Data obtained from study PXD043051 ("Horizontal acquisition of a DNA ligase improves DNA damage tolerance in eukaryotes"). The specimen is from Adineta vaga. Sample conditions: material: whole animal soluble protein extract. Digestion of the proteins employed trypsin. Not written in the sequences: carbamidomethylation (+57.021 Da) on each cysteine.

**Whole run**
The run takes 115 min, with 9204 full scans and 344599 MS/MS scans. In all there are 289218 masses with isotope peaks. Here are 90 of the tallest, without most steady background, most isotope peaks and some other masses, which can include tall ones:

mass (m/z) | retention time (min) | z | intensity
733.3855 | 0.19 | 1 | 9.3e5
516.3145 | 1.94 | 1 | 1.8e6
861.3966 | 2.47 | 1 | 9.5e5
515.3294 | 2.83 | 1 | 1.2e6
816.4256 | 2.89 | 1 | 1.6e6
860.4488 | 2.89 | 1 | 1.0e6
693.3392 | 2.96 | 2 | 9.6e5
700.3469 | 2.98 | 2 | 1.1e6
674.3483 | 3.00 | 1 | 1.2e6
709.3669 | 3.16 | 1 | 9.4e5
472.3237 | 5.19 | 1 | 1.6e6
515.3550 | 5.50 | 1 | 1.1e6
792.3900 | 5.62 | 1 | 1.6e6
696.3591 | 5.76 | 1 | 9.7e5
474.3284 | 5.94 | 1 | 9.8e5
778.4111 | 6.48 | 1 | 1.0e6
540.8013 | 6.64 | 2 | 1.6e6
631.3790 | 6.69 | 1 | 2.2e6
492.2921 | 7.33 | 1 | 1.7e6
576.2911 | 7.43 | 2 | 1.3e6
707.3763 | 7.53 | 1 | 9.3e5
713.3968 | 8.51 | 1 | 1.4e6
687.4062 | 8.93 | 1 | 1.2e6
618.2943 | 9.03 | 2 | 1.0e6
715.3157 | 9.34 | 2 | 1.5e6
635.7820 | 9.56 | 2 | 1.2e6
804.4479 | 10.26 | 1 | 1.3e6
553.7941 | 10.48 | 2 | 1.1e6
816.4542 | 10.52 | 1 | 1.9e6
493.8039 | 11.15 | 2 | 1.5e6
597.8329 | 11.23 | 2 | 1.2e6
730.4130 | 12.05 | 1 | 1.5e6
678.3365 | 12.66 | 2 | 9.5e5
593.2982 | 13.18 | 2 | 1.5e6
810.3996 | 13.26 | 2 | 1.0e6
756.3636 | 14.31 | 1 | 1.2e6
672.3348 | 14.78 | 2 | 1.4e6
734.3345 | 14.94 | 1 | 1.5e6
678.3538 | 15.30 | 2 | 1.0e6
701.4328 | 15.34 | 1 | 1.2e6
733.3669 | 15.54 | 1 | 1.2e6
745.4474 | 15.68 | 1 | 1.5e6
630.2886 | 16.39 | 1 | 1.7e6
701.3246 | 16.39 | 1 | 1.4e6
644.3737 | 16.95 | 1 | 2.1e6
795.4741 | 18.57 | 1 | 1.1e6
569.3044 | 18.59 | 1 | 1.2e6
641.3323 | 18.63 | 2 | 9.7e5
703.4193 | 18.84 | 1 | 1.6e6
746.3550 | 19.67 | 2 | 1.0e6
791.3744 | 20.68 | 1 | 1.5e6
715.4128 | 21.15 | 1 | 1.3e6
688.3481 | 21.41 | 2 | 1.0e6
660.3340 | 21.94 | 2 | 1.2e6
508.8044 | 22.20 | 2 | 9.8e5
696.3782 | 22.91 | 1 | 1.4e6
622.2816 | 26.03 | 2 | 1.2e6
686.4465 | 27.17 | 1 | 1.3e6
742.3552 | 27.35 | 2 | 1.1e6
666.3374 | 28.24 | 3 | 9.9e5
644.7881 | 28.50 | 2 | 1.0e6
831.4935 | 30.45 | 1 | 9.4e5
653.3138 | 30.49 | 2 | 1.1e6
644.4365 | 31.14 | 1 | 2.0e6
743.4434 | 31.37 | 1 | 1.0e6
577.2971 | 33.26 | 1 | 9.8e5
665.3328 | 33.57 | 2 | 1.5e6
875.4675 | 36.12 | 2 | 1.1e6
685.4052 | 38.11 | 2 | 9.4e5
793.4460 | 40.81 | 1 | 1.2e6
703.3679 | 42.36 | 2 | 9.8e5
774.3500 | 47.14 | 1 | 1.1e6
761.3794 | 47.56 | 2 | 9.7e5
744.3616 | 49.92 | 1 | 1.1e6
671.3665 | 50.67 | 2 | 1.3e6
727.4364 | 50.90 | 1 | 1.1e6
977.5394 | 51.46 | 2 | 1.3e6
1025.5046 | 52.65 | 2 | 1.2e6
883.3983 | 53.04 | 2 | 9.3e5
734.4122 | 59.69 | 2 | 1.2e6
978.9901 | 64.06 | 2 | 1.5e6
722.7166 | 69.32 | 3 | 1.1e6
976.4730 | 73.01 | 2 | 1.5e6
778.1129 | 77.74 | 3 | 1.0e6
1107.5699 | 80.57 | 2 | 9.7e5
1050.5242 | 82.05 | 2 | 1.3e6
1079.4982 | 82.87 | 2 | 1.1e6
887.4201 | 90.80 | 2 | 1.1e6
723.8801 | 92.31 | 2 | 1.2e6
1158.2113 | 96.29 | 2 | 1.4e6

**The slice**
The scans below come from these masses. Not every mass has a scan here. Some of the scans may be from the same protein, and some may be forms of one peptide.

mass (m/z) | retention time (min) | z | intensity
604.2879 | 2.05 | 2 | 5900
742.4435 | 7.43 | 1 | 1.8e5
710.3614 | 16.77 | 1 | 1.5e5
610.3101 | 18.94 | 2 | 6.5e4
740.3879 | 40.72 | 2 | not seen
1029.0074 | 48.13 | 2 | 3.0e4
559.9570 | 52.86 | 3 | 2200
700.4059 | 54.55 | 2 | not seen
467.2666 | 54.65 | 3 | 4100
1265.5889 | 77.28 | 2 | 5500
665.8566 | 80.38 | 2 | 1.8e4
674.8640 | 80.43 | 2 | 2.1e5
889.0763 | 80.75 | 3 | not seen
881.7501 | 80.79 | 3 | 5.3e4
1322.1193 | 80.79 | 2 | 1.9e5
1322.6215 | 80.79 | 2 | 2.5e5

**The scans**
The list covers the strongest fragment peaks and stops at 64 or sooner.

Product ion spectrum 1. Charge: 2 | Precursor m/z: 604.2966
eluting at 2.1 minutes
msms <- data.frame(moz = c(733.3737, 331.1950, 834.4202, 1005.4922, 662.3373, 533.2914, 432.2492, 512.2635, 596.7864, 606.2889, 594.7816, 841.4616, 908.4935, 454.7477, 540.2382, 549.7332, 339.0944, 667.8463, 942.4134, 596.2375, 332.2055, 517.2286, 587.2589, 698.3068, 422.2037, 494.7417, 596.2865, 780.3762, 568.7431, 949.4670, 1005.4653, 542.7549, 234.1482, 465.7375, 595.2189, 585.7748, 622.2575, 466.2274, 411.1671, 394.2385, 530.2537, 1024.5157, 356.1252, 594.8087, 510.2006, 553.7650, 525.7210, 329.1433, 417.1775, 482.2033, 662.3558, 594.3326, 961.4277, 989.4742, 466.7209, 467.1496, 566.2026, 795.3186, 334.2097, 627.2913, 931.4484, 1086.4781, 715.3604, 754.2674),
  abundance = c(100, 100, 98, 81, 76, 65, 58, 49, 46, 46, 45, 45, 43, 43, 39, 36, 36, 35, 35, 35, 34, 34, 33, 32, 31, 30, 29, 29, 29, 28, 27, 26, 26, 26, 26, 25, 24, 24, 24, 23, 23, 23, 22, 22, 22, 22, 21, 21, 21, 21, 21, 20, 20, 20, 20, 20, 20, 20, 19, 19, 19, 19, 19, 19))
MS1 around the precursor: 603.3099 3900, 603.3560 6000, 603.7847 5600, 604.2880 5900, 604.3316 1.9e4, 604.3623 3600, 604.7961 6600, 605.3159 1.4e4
Possible sequences: none found

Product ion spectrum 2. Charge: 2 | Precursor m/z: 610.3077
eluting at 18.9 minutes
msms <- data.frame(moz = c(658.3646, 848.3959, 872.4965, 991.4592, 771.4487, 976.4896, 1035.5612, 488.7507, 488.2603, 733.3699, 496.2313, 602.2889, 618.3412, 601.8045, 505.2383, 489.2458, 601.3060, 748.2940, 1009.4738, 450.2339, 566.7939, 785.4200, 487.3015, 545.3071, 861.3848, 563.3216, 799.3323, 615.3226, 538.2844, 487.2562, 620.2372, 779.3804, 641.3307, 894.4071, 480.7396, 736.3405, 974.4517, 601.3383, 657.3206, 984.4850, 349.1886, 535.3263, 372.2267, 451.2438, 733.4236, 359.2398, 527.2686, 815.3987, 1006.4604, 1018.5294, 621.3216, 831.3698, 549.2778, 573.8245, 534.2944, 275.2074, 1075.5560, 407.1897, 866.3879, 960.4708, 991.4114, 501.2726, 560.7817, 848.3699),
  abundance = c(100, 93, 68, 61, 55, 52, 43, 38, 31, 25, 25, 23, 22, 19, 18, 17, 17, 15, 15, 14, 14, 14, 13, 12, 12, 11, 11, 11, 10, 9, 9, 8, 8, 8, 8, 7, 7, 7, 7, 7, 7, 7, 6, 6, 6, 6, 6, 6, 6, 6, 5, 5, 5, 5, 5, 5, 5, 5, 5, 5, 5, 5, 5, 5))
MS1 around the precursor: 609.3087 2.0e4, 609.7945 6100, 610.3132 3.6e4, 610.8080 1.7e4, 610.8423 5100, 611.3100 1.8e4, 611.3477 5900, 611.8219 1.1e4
Possible sequences:
* SGVKDDMQIAR (99%)
Source protein: Aldehyde dehydrogenase domain-containing protein (EDS130_LOCUS2973, A0A813QAK7, Adineta ricciae)
Fragment annotation: y3 359.24; b4 372.23; b5 487.26; y4 487.30; y8++ 488.75; y9++ 538.28; y10++ 566.79; prec-H2O++ 601.31; prec-NH3++ 601.80; b6 602.29; y5 618.34; y6 733.37; y7-NH3 831.37; y7 848.40; b8 861.38; b9 974.45; y8 976.49; y9 1075.56

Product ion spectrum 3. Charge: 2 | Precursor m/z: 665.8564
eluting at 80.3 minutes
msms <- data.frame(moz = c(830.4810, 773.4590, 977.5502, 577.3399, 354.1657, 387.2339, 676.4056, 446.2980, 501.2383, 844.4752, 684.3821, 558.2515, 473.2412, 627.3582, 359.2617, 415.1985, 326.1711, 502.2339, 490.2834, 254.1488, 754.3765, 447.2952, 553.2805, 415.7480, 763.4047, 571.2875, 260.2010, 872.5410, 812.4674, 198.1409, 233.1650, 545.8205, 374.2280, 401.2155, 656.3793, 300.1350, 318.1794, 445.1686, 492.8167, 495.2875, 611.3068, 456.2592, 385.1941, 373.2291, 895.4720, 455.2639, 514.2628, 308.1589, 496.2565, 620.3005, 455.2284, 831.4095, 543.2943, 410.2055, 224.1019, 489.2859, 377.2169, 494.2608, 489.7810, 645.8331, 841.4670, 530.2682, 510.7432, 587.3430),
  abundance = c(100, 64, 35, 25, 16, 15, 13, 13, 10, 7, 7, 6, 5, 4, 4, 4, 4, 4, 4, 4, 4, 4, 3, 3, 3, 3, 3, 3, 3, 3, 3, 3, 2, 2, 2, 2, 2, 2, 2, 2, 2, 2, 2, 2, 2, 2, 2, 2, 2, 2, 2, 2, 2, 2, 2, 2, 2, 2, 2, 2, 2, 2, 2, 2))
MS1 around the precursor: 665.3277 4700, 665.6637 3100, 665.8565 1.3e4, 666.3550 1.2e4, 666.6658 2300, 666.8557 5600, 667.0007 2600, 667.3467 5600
Possible sequences:
* (-18.01)-EEIFGPVMSVLK (75%)
Source protein: Aldehyde dehydrogenase domain-containing protein (EDS130_LOCUS2973, A0A813QAK7, Adineta ricciae), if the peptide is right
Fragment annotation: internal GPV 254.15; y2 260.20; internal IFG 318.18; a3 326.17; b3 354.17; y3 359.26; internal GPVM 385.19; y7++ 387.23; internal FGPV 401.22; internal PVMS 415.20; y8++ 415.75; y4 446.30; a4 473.24; b4 501.24; y10++ 545.82; b5 558.25; y5 577.34; internal PVMSVL 627.36; y6 676.41; b7 754.38; y7 773.46; y8-H2O 812.47; y8 830.48; y9 977.55

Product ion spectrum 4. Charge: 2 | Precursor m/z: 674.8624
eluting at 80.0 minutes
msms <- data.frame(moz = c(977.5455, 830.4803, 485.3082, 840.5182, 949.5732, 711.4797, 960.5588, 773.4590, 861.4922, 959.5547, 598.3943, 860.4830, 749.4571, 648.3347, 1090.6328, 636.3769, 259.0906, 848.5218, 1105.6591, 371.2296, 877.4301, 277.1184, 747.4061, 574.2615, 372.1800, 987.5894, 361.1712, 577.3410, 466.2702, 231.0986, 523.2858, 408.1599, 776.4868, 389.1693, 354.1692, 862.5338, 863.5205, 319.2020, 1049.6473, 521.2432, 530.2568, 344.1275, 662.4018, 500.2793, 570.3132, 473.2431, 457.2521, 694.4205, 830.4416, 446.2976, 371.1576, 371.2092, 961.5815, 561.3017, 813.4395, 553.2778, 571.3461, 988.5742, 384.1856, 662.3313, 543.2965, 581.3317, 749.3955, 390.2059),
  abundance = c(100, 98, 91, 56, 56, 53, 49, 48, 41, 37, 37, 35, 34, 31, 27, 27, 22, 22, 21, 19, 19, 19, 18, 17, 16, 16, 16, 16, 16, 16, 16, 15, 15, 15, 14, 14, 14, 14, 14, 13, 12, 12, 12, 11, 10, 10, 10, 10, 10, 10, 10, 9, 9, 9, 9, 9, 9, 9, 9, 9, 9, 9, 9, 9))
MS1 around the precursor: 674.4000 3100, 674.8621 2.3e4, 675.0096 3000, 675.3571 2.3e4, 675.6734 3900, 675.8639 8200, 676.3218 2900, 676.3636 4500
Possible sequences:
* EEIFGPVMSVLK (99%)
Source protein: Aldehyde dehydrogenase domain-containing protein (EDS130_LOCUS2973, A0A813QAK7, Adineta ricciae)
Fragment annotation: a2 231.10; b2 259.09; b3-H2O 354.17; b3 372.18; y4 446.30; y5 577.34; y7 773.46; y8 830.48; y9 977.55; y10 1090.63

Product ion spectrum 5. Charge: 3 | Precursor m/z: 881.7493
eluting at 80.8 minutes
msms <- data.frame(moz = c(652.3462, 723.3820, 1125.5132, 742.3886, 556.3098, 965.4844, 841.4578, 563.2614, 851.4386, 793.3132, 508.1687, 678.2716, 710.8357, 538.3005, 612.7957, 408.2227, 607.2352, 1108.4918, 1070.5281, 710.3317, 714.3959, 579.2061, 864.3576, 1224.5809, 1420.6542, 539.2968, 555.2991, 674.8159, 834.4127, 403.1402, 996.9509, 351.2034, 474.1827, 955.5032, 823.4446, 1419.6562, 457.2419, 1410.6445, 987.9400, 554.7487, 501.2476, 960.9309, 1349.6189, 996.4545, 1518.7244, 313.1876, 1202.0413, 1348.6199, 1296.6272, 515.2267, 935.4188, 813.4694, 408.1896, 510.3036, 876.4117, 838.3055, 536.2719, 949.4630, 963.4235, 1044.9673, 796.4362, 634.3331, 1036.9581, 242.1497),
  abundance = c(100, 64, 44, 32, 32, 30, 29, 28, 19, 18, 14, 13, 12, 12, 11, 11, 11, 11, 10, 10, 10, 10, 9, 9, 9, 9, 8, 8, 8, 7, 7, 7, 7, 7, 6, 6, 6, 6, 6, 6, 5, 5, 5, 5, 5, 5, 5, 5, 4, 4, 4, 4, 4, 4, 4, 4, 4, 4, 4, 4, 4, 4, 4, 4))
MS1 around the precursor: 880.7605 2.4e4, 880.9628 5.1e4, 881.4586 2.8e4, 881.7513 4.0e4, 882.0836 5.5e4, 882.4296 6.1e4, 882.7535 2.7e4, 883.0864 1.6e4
Possible sequences:
* LQAGSVWVNDYDAVCNQAPFGGFK (99%)
Source protein: Aldehyde dehydrogenase domain-containing protein (EDS130_LOCUS2973, A0A813QAK7, Adineta ricciae)
Fragment annotation: b2 242.15; b3 313.19; y3 351.20; internal CNQ 403.14; y4 408.22; b5 457.24; internal NDYD 508.17; internal WVND 515.23; b6-H2O 538.30; y10-NH3++ 554.75; y5 555.30; b6 556.31; y10++ 563.26; y11++ 612.80; y6 652.35; a7 714.40; y7 723.38; b7 742.39; b8-H2O 823.44; y8-NH3 834.41; b8 841.46; y8 851.44; b9 955.50; y9 965.48; b10 1070.53; y10-NH3 1108.49; y10 1125.51; y11 1224.58; b12 1348.62; b12 isotope 1349.62; y13 1410.64; b13 1419.66; b13 isotope 1420.65; b14 1518.72

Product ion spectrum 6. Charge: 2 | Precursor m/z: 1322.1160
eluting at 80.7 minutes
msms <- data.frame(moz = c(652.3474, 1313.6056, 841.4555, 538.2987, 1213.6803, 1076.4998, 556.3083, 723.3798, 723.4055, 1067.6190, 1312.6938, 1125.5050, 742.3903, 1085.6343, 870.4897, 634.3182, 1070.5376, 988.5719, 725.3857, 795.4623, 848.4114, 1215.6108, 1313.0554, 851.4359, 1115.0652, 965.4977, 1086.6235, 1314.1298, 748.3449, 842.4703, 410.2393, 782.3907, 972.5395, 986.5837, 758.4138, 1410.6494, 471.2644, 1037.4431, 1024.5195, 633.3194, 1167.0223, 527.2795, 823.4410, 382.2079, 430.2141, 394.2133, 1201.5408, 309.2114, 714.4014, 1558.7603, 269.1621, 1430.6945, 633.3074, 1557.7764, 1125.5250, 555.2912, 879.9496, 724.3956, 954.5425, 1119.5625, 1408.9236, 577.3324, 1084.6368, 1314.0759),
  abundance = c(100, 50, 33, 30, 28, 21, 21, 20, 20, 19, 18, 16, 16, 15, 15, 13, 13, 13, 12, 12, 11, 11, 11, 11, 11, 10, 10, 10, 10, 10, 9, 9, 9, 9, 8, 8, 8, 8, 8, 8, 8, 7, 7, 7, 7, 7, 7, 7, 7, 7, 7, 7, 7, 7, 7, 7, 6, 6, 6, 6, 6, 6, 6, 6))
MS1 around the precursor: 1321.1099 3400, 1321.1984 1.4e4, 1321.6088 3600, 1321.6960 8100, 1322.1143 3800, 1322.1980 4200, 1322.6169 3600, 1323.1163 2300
Same neutral mass as scan 5, at another charge and at about the same time. Shared peaks include scan 5's b10, y5, y6, y7, y8, y9, y10 and y13.
Possible sequences:
* LQAGSVWVNDYDAVCNQAPFGGFK (99%)
Source protein: Aldehyde dehydrogenase domain-containing protein (EDS130_LOCUS2973, A0A813QAK7, Adineta ricciae)
Fragment annotation: b6-H2O 538.30; y5 555.29; b6 556.31; y6 652.35; y7 723.38; b7 742.39; b8-H2O 823.44; b8 841.46; y8 851.44; y9 965.50; b10 1070.54; y10 1125.51; y22++ 1201.54; prec-NH3++ 1313.61; y13 1410.65

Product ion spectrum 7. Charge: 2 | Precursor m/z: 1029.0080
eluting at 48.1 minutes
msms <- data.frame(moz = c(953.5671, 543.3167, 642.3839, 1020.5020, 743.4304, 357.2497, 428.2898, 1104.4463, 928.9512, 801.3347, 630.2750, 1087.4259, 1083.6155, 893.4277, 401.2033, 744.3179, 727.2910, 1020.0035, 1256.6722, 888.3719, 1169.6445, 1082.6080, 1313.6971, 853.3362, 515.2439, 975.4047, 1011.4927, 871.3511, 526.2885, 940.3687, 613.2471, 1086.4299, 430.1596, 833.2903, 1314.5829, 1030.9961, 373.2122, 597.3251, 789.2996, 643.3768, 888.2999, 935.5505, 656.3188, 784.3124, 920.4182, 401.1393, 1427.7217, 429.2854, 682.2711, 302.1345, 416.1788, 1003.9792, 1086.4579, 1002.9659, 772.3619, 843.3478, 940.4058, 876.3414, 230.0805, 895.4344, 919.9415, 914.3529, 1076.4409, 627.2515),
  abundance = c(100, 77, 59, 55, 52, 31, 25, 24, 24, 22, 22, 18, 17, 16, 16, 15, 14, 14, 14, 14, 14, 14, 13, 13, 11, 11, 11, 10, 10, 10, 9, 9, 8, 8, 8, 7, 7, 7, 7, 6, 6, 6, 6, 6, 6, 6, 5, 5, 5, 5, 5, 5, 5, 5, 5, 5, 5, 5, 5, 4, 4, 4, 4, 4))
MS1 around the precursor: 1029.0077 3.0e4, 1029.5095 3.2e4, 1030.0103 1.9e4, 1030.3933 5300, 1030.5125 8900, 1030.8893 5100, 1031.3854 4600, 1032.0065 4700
Possible sequences:
* VTAENDNGSSEPLTVDAPIK (75%)
Fragment annotation: internal TAE 302.13; y3 357.25; internal NDNG 401.14; b4 401.20; internal TAEN 416.18; y4 428.29; internal AEND 430.16; b5 515.24; y5-NH3 526.29; y5 543.32; internal PLTVDA 597.33; b6-NH3 613.25; b6 630.28; y6 642.38; b7-NH3 727.29; y7 743.43; b7 744.32; b8-NH3 784.31; b8 801.33; b9-NH3 871.35; b9 888.37; y17++ 893.43; y18-H2O++ 919.94; y18++ 928.95; y9-H2O 935.55; y9 953.57; b10 975.40; prec-H2O++ 1020.00; prec-NH3++ 1020.50; y10 1082.61; y10 isotope 1083.62; b11-H2O 1086.43; b11-NH3 1087.43; b11 1104.45; y11 1169.64; y12 1256.67; y13 1313.70; b13 1314.58

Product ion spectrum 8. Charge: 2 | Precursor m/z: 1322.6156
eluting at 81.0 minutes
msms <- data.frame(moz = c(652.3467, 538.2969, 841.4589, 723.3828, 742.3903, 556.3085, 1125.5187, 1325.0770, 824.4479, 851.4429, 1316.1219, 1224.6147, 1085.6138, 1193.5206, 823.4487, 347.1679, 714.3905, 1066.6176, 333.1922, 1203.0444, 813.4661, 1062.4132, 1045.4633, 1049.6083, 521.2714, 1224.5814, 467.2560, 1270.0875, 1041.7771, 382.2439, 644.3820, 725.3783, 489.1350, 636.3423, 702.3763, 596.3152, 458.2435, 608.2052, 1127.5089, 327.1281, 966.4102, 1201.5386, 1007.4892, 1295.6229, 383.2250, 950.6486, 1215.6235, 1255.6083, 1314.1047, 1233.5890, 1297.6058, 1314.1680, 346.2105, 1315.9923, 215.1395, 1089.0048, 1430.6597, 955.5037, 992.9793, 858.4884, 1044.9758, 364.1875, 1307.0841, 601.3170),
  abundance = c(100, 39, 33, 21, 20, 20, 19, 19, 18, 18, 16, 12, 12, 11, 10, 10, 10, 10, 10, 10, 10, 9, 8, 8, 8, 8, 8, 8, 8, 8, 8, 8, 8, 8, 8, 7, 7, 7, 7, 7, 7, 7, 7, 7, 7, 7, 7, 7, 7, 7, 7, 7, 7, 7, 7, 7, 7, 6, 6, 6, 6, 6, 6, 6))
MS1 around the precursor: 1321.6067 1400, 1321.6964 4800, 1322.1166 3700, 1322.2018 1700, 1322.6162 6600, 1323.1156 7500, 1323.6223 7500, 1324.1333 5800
Possible sequences:
* LQAGSVWVNDYDAVCNQAPFGGFK as its M+1 isotope (80%)
Source protein: Aldehyde dehydrogenase domain-containing protein (EDS130_LOCUS2973, A0A813QAK7, Adineta ricciae), if the peptide is right
Fragment annotation: y3-H2O 333.19; b6-H2O 538.30; b6 556.31; y6 652.35; a7 714.39; y7 723.38; b7 742.39; a8 813.47; b8-H2O 823.45; b8-H2O isotope 824.45; b8 841.46; y8 851.44; b9 955.50; y10 1125.52; y22++ 1201.54; y11 1224.58; b11 1233.59; y12 1295.62

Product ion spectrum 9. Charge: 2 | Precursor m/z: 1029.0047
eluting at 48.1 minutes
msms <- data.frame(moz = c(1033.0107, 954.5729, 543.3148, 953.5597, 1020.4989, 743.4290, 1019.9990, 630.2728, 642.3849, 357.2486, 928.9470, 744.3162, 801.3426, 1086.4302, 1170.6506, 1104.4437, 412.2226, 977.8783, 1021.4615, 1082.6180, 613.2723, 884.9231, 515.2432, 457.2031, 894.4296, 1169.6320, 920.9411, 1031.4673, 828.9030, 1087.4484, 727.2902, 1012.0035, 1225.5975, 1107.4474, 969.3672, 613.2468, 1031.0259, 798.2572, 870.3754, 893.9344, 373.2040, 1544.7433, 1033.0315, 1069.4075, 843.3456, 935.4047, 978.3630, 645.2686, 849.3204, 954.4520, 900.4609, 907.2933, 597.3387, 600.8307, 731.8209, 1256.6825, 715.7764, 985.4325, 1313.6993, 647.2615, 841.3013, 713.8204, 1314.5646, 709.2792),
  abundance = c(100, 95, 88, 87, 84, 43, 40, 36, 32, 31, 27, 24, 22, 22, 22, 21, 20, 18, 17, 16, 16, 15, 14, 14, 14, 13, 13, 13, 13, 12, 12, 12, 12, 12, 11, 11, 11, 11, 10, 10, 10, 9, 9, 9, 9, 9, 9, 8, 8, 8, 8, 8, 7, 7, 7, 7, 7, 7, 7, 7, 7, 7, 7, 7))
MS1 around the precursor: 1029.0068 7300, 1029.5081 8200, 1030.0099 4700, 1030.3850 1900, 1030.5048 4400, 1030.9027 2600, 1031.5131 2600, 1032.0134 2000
Possible sequences:
* VTAENDNGSSEPLTVDAPIK (75%)
Fragment annotation: y3 357.25; b5 515.24; y5 543.31; b6-NH3 613.25; b6 630.27; y6 642.38; b7-NH3 727.29; y7 743.43; b7 744.32; b8 801.34; y16++ 828.90; b9-H2O 870.38; y17-NH3++ 884.92; y18++ 928.95; y9 953.56; prec-H2O++ 1020.00; prec-NH3++ 1020.50; y10 1082.62; b11-H2O 1086.43; b11 1104.44; y11 1169.63; y12 1256.68; y13 1313.70; b13 1314.56

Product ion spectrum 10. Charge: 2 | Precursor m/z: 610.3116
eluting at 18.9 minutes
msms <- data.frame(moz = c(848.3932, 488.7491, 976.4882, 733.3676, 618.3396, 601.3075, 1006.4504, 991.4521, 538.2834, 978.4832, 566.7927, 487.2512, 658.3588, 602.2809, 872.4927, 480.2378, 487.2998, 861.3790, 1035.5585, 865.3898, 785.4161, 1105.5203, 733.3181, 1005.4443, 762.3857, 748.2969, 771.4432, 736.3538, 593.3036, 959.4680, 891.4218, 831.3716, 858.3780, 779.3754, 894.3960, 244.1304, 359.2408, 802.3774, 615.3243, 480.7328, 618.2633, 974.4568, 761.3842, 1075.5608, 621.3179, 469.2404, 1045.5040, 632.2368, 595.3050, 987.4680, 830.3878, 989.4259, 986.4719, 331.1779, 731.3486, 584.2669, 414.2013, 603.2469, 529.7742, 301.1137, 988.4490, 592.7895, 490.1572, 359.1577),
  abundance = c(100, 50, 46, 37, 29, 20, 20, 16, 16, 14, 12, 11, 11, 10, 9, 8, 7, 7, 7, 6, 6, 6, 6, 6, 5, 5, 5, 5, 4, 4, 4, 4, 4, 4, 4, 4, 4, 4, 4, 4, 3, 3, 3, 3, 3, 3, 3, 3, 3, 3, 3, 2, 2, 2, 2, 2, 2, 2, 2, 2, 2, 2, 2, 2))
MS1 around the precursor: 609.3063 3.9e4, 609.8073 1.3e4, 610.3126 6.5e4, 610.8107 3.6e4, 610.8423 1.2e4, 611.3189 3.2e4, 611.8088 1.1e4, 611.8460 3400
The same precursor as scan 2 and at about the same time. Shared peaks include that scan's y5, y6, y7, y8, y8++, y9, y9++ and y10++.
Possible sequences:
* SGVKDDMQIAR (99%)
Source protein: Aldehyde dehydrogenase domain-containing protein (EDS130_LOCUS2973, A0A813QAK7, Adineta ricciae)
Fragment annotation: b3 244.13; internal KDD 359.16; y3 359.24; b5-H2O 469.24; y8-NH3++ 480.24; b5 487.25; y4 487.30; y8++ 488.75; y9-NH3++ 529.77; y9++ 538.28; y10++ 566.79; b6-H2O 584.27; prec-H2O++ 601.31; b6 602.28; y5 618.34; b7 733.32; y6 733.37; y7-H2O 830.39; y7-NH3 831.37; y7 848.39; b8 861.38; y8-NH3 959.47; b9 974.46; y8 976.49; b10 1045.50; y9 1075.56

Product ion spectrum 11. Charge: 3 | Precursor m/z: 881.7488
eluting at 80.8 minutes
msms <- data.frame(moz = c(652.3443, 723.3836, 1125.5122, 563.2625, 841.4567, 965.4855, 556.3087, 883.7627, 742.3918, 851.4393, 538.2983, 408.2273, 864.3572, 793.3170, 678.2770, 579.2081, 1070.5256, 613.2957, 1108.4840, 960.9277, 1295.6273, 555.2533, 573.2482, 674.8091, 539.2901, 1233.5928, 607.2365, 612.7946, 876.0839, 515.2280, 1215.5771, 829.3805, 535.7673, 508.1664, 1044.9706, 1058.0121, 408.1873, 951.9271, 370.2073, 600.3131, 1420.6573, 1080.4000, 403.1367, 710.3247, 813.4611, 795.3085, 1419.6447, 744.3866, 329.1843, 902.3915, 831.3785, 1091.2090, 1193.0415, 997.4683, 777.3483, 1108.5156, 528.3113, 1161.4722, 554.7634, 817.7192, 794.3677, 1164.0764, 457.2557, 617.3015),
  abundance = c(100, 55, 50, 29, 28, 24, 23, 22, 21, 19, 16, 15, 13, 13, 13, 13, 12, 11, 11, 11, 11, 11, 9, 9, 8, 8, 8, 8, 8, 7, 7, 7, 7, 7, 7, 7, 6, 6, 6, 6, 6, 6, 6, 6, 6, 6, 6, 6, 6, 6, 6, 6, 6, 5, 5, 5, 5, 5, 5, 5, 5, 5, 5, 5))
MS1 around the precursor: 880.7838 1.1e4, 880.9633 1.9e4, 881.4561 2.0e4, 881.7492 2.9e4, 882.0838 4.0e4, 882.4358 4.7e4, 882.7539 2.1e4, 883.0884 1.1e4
The same precursor as scan 5 and at about the same time. Shared peaks include that scan's y4, y6, y7, y8, y9, y10, y10++ and y11++.
Possible sequences:
* LQAGSVWVNDYDAVCNQAPFGGFK (99%)
Source protein: Aldehyde dehydrogenase domain-containing protein (EDS130_LOCUS2973, A0A813QAK7, Adineta ricciae)
Fragment annotation: b4 370.21; internal CNQ 403.14; y4 408.23; internal NDYD 508.17; internal WVND 515.23; a6 528.31; b6-H2O 538.30; b6 556.31; y10++ 563.26; y11++ 612.79; y11++ isotope 613.30; y6 652.34; y7 723.38; b7 742.39; a8 813.46; b8 841.46; y8 851.44; y9 965.49; b10 1070.53; y10-NH3 1108.48; y10 1125.51; y22-NH3++ 1193.04; b11-H2O 1215.58; b11 1233.59; y12 1295.63; b13 1419.64; b13 isotope 1420.66

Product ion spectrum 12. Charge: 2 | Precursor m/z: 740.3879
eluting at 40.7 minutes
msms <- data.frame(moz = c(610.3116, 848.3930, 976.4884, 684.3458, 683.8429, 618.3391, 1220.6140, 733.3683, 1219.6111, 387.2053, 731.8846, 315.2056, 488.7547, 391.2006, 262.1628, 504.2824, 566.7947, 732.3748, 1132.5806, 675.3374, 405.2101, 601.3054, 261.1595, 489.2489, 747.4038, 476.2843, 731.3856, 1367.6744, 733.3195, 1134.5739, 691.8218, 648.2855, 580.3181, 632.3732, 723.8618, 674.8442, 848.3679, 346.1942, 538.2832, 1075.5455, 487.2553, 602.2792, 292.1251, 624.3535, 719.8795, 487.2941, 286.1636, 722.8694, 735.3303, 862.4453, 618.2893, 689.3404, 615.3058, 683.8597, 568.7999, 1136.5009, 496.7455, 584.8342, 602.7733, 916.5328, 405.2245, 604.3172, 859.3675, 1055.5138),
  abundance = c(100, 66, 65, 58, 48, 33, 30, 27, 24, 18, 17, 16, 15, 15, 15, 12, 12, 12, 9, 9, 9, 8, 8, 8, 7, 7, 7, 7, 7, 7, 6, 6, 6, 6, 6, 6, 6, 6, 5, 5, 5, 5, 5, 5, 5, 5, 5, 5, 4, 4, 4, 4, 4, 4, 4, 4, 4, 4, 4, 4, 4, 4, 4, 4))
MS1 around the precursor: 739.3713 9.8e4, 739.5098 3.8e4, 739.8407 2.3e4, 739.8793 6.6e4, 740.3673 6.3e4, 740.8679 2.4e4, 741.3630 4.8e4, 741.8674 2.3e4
Relative to scan 10, this peptide measures about 260.15 Da heavier. Recurring here: scan 10's y5, y6, y7, y8, y8++, y9, y9++ and y10++. Shifted by that mass: that scan's b3 to 504.28 (b5 here), b5 to 747.40 (b7 here).
Possible sequences:
* IFSGVKDDMQIAR (99%)
Source protein: Aldehyde dehydrogenase domain-containing protein (EDS130_LOCUS2973, A0A813QAK7, Adineta ricciae)
Fragment annotation: b2 261.16; b4-H2O 387.21; internal FSGV 391.20; b4 405.21; a5 476.28; y4 487.29; y8++ 488.75; b5 504.28; y9++ 538.28; y10++ 566.79; y5-NH3 601.31; y11++ 610.31; y5 618.34; b6 632.37; y12-H2O++ 674.84; y12-NH3++ 675.34; y12++ 683.84; y12++ isotope 684.35; prec-H2O++ 731.39; y6 733.37; b7 747.40; y7 848.39; y8 976.49; y9 1075.55; y10 1132.58; y11 1219.61; y11 isotope 1220.61

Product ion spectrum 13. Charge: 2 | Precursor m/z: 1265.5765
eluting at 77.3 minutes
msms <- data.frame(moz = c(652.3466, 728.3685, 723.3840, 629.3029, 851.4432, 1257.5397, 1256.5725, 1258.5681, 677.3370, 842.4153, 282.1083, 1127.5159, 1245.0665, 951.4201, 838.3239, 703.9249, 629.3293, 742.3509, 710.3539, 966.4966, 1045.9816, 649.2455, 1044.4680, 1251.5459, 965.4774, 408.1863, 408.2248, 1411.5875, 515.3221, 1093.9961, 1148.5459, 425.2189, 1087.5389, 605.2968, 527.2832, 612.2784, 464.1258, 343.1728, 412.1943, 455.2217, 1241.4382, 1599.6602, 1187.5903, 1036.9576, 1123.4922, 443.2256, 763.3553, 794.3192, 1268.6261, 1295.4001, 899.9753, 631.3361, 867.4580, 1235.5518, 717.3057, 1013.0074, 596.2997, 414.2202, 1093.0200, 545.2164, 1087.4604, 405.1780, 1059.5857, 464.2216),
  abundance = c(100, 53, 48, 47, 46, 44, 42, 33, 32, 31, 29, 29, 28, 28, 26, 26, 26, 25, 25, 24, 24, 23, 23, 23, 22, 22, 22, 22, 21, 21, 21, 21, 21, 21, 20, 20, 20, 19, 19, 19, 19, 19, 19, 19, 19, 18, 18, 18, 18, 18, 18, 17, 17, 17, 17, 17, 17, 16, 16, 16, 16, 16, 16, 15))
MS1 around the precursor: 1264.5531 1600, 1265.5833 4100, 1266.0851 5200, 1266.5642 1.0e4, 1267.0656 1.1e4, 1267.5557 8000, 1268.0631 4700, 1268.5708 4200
Against scan 6, the neutral mass is about 113.08 Da lighter. Shared peaks include scan 6's y6, y7, y8 and y9. Moved by the same mass: scan 6's b6 to 443.23 (b5 here), b7 to 629.30 (b6 here), b8 to 728.37 (b7 here).
Possible sequences:
* QAGSVWVNDYDAVCNQAPFGGFK (99%)
Source protein: Aldehyde dehydrogenase domain-containing protein (EDS130_LOCUS2973, A0A813QAK7, Adineta ricciae)
Fragment annotation: y4 408.22; b5-H2O 425.22; b5 443.23; b6-NH3 612.28; b6 629.30; y6 652.35; b7-H2O 710.35; y7 723.38; b7 728.37; b8 842.42; y8 851.44; y17++ 951.42; y9 965.48; y18++ 1044.47; y19++ 1094.00; prec-H2O++ 1256.57

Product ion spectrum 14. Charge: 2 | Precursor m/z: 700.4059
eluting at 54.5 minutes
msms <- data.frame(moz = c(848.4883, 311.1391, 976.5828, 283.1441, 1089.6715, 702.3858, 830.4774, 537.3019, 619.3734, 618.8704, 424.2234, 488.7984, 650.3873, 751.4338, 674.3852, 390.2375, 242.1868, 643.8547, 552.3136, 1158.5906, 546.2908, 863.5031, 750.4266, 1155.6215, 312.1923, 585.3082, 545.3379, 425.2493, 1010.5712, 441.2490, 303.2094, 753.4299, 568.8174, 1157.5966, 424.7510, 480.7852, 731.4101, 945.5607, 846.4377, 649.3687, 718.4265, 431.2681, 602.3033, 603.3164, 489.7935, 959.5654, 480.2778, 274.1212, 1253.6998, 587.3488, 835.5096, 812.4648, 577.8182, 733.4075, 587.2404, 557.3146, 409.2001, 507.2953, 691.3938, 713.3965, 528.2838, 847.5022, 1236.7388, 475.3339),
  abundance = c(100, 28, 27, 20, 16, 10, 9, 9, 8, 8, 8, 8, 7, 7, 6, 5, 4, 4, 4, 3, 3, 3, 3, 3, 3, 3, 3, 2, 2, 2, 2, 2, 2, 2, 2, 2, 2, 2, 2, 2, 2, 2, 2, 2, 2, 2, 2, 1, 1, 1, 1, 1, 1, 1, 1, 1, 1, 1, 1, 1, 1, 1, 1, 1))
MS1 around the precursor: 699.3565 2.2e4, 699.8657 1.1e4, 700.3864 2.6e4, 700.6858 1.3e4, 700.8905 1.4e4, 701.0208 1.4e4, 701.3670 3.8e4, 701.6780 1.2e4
Possible sequences:
* YFIKPTIFSGVK (99%)
Source protein: Aldehyde dehydrogenase domain-containing protein (EDS130_LOCUS2973, A0A813QAK7, Adineta ricciae)
Fragment annotation: internal IK 242.19; a2 283.14; b2 311.14; internal PTI 312.19; y4 390.24; b3 424.22; y8++ 424.75; y9-NH3++ 480.28; y9++ 488.80; y5 537.30; y10++ 545.34; internal PTIFS 546.29; b4 552.31; b10-H2O++ 568.82; b10++ 577.82; internal PTIFSG 603.32; y11++ 618.87; y11++ isotope 619.37; b5 649.37; y6 650.39; prec-H2O++ 691.39; b6 750.43; y7 751.43; y8-H2O 830.48; a7 835.51; y8 848.49; b7 863.50; y9-NH3 959.57; y9 976.58; b8 1010.57; y10 1089.67; y11 1236.74; b11 1253.70

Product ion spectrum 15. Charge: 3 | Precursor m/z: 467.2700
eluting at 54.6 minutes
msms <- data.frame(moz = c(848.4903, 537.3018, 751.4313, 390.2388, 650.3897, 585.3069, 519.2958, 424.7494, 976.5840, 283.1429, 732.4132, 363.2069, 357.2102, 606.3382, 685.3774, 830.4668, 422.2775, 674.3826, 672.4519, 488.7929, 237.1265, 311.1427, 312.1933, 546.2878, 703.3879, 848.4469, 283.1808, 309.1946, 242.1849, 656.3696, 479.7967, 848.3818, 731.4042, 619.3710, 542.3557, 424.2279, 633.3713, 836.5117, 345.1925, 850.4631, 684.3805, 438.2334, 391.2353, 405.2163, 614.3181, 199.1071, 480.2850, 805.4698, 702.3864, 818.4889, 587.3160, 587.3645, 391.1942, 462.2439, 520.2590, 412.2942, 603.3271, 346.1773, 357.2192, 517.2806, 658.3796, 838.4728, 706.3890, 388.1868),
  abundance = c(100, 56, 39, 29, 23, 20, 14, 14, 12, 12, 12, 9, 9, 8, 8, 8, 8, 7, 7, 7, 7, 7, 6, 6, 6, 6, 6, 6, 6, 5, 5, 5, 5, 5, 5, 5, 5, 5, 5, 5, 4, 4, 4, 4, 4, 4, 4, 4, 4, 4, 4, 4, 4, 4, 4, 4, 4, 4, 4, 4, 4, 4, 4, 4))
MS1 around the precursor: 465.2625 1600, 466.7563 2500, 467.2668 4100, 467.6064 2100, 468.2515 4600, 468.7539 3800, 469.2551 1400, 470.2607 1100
The same neutral mass as scan 14, in a different charge state and at about the same time. The peaks in common include scan 14's y4, y5, y6, y7, y8, y8++, y9 and y9++.
Possible sequences:
* YFIKPTIFSGVK (99%)
Source protein: Aldehyde dehydrogenase domain-containing protein (EDS130_LOCUS2973, A0A813QAK7, Adineta ricciae)
Fragment annotation: internal PT 199.11; internal IK 242.18; a2 283.14; b2 311.14; internal PTI 312.19; y4 390.24; internal IFSG 405.22; b3 424.23; y8++ 424.75; y9-H2O++ 479.80; y9-NH3++ 480.29; y9++ 488.79; y5-H2O 519.30; y5 537.30; y6-NH3 633.37; y6 650.39; b6-H2O 732.41; y7 751.43; y8-H2O 830.47; y8 848.49; y9 976.58

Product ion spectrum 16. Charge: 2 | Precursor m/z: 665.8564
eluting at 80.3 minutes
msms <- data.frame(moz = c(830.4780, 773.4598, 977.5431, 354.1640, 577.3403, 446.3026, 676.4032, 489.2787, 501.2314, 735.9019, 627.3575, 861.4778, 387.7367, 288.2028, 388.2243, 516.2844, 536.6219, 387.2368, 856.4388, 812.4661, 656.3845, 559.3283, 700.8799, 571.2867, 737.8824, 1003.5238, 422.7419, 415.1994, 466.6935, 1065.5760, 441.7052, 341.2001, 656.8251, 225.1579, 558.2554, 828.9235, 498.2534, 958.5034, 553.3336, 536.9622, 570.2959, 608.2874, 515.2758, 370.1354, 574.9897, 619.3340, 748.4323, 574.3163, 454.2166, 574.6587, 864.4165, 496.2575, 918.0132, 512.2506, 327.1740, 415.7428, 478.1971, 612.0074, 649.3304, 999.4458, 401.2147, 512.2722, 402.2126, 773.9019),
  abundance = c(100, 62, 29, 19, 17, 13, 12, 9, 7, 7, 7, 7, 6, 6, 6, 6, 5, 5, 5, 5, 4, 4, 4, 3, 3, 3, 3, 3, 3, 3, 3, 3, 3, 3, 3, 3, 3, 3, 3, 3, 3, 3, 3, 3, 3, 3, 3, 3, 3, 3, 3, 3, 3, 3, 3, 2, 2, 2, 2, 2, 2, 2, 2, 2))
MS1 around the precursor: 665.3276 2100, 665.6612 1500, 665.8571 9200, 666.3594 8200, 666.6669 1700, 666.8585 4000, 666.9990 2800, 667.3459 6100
Relative to scan 4, this peptide measures about 18.01 Da lighter. Shared peaks include scan 4's y4, y5, y7, y8 and y9. Moved by the same mass: that scan's b3 to 354.16.
Possible sequences:
* (-18.01)-EEIFGPVMSVLK (75%)
Source protein: Aldehyde dehydrogenase domain-containing protein (EDS130_LOCUS2973, A0A813QAK7, Adineta ricciae), if the peptide is right
Fragment annotation: b3 354.16; y7++ 387.24; internal FGPV 401.21; internal PVMS 415.20; y8++ 415.74; y4 446.30; y9++ 489.28; b4 501.23; b5 558.26; y5-H2O 559.33; y5 577.34; y6 676.40; y7 773.46; y8-H2O 812.47; y8 830.48; y9 977.54

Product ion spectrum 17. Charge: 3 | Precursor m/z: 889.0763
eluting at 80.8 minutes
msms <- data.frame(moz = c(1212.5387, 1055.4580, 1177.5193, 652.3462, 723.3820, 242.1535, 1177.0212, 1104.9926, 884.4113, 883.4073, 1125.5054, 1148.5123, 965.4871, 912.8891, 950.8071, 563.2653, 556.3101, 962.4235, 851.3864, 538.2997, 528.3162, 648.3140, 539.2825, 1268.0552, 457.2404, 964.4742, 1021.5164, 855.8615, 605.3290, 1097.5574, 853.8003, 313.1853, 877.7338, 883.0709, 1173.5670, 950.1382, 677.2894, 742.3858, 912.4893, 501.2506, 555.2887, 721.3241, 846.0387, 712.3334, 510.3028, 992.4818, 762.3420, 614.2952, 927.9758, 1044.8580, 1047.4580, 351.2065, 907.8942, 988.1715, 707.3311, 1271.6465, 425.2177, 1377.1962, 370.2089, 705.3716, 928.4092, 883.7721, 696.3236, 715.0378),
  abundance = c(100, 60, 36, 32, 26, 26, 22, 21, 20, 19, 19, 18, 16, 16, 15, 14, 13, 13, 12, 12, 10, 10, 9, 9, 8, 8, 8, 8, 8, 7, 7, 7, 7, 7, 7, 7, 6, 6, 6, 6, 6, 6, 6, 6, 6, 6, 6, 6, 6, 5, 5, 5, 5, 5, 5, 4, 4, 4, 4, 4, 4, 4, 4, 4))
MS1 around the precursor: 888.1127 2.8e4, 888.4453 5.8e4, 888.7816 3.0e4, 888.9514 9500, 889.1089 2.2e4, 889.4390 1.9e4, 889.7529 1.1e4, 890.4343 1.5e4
Compared with scan 5, the neutral mass is about 21.98 Da heavier. Shared peaks include that scan's b7, y3, y5, y6, y7, y9, y10 and y10++.
Possible sequences:
* LQAGSVWVNDYDAVCNQAPFGGFK plus a sodium ion in place of a proton (+21.982 Da), site not determined (90%)
Source protein: Aldehyde dehydrogenase domain-containing protein (EDS130_LOCUS2973, A0A813QAK7, Adineta ricciae)
Fragment annotation: b2 242.15; b3 313.19; y3 351.21; b4 370.21; b5 457.24; a6 528.32; b6-H2O 538.30; b6-NH3 539.28; y5 555.29; b6 556.31; y10++ 563.27; y12++ 648.31; y6 652.35; y7 723.38; b7 742.39; y23+++ 851.39; y15++ 855.86; prec-H2O+++ 883.07; prec-NH3+++ 883.41; y16++ 912.89; y17++ 962.42; y9 965.49; y18++ 1055.46; y19++ 1104.99; y10 1125.51; y20++ 1148.51; y21++ 1177.02; y21++ isotope 1177.52; y22++ 1212.54; y23-NH3++ 1268.06

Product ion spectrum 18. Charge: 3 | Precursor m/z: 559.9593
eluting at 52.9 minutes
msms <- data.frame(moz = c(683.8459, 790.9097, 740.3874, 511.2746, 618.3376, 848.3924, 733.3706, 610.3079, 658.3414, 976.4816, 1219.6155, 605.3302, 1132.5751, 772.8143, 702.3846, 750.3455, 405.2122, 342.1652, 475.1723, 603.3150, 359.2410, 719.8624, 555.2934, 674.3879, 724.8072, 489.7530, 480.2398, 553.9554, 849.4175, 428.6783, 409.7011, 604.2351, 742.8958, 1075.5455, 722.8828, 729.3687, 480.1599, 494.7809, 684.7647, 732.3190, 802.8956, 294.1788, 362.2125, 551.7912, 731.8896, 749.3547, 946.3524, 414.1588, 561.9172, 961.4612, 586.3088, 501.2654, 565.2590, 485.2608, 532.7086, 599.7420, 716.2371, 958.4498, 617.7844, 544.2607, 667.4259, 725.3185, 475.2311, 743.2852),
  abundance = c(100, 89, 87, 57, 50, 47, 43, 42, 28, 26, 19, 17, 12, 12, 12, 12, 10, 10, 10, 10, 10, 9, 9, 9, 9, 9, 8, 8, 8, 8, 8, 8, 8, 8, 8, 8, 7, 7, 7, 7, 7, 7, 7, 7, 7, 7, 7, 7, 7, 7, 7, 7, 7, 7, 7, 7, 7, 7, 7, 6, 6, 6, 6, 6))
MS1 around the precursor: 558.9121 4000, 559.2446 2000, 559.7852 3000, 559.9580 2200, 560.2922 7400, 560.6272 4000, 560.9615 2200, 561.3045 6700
Relative to scan 12, the neutral mass is about 198.09 Da heavier. Shared peaks include that scan's y6, y7, y8, y9, y10, y11, y11++ and y12++. Shifted by that mass: that scan's b4 to 603.32 (b6 here), b5 to 702.38 (b7 here).
Possible sequences:
* PTIFSGVKDDMQIAR (99%)
Source protein: Aldehyde dehydrogenase domain-containing protein (EDS130_LOCUS2973, A0A813QAK7, Adineta ricciae)
Fragment annotation: b3-H2O 294.18; y3 359.24; internal IFSG 405.21; y8-NH3++ 480.24; prec-H2O+++ 553.96; b6 603.32; y11++ 610.31; y5 618.34; a7 674.39; y12++ 683.85; b7 702.38; y6 733.37; y13++ 740.39; y14++ 790.91; y7 848.39; y8 976.48; y9 1075.55; y10 1132.58; y11 1219.62

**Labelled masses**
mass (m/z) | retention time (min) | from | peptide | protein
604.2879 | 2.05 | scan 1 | no label | -
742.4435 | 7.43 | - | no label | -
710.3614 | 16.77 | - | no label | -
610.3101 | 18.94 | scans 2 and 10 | SGVKDDMQIAR | Aldehyde dehydrogenase domain-containing protein (A0A813QAK7)
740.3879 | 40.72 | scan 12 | IFSGVKDDMQIAR | Aldehyde dehydrogenase domain-containing protein (A0A813QAK7)
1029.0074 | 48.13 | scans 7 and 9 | VTAENDNGSSEPLTVDAPIK (uncertain) | -
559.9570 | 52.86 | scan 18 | PTIFSGVKDDMQIAR | Aldehyde dehydrogenase domain-containing protein (A0A813QAK7)
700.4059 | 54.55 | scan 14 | YFIKPTIFSGVK | Aldehyde dehydrogenase domain-containing protein (A0A813QAK7)
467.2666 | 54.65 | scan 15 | YFIKPTIFSGVK | Aldehyde dehydrogenase domain-containing protein (A0A813QAK7)
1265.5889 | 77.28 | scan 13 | QAGSVWVNDYDAVCNQAPFGGFK | Aldehyde dehydrogenase domain-containing protein (A0A813QAK7)
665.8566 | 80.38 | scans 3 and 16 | (-18.01)-EEIFGPVMSVLK (uncertain) | Aldehyde dehydrogenase domain-containing protein (A0A813QAK7), if the peptide is right
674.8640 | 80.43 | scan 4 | EEIFGPVMSVLK | Aldehyde dehydrogenase domain-containing protein (A0A813QAK7)
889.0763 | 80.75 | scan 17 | LQAGSVWVNDYDAVCNQAPFGGFK, carrying a sodium ion in place of a proton (+21.982 Da) at an undetermined site | Aldehyde dehydrogenase domain-containing protein (A0A813QAK7)
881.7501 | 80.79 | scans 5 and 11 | LQAGSVWVNDYDAVCNQAPFGGFK | Aldehyde dehydrogenase domain-containing protein (A0A813QAK7)
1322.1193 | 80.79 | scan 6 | LQAGSVWVNDYDAVCNQAPFGGFK | Aldehyde dehydrogenase domain-containing protein (A0A813QAK7)
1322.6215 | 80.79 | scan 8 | LQAGSVWVNDYDAVCNQAPFGGFK as its M+1 isotope (uncertain) | Aldehyde dehydrogenase domain-containing protein (A0A813QAK7), if the peptide is right

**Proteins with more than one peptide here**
- Scans 2, 4, 5, 6, 10, 11, 12, 13, 14, 15, 17 and 18: 7 peptides of Aldehyde dehydrogenase domain-containing protein (EDS130_LOCUS2973, A0A813QAK7, Adineta ricciae). These scans cover residues 391-421 and 458-481 of its 508 residues. Scans 3, 8 and 16 may belong here too.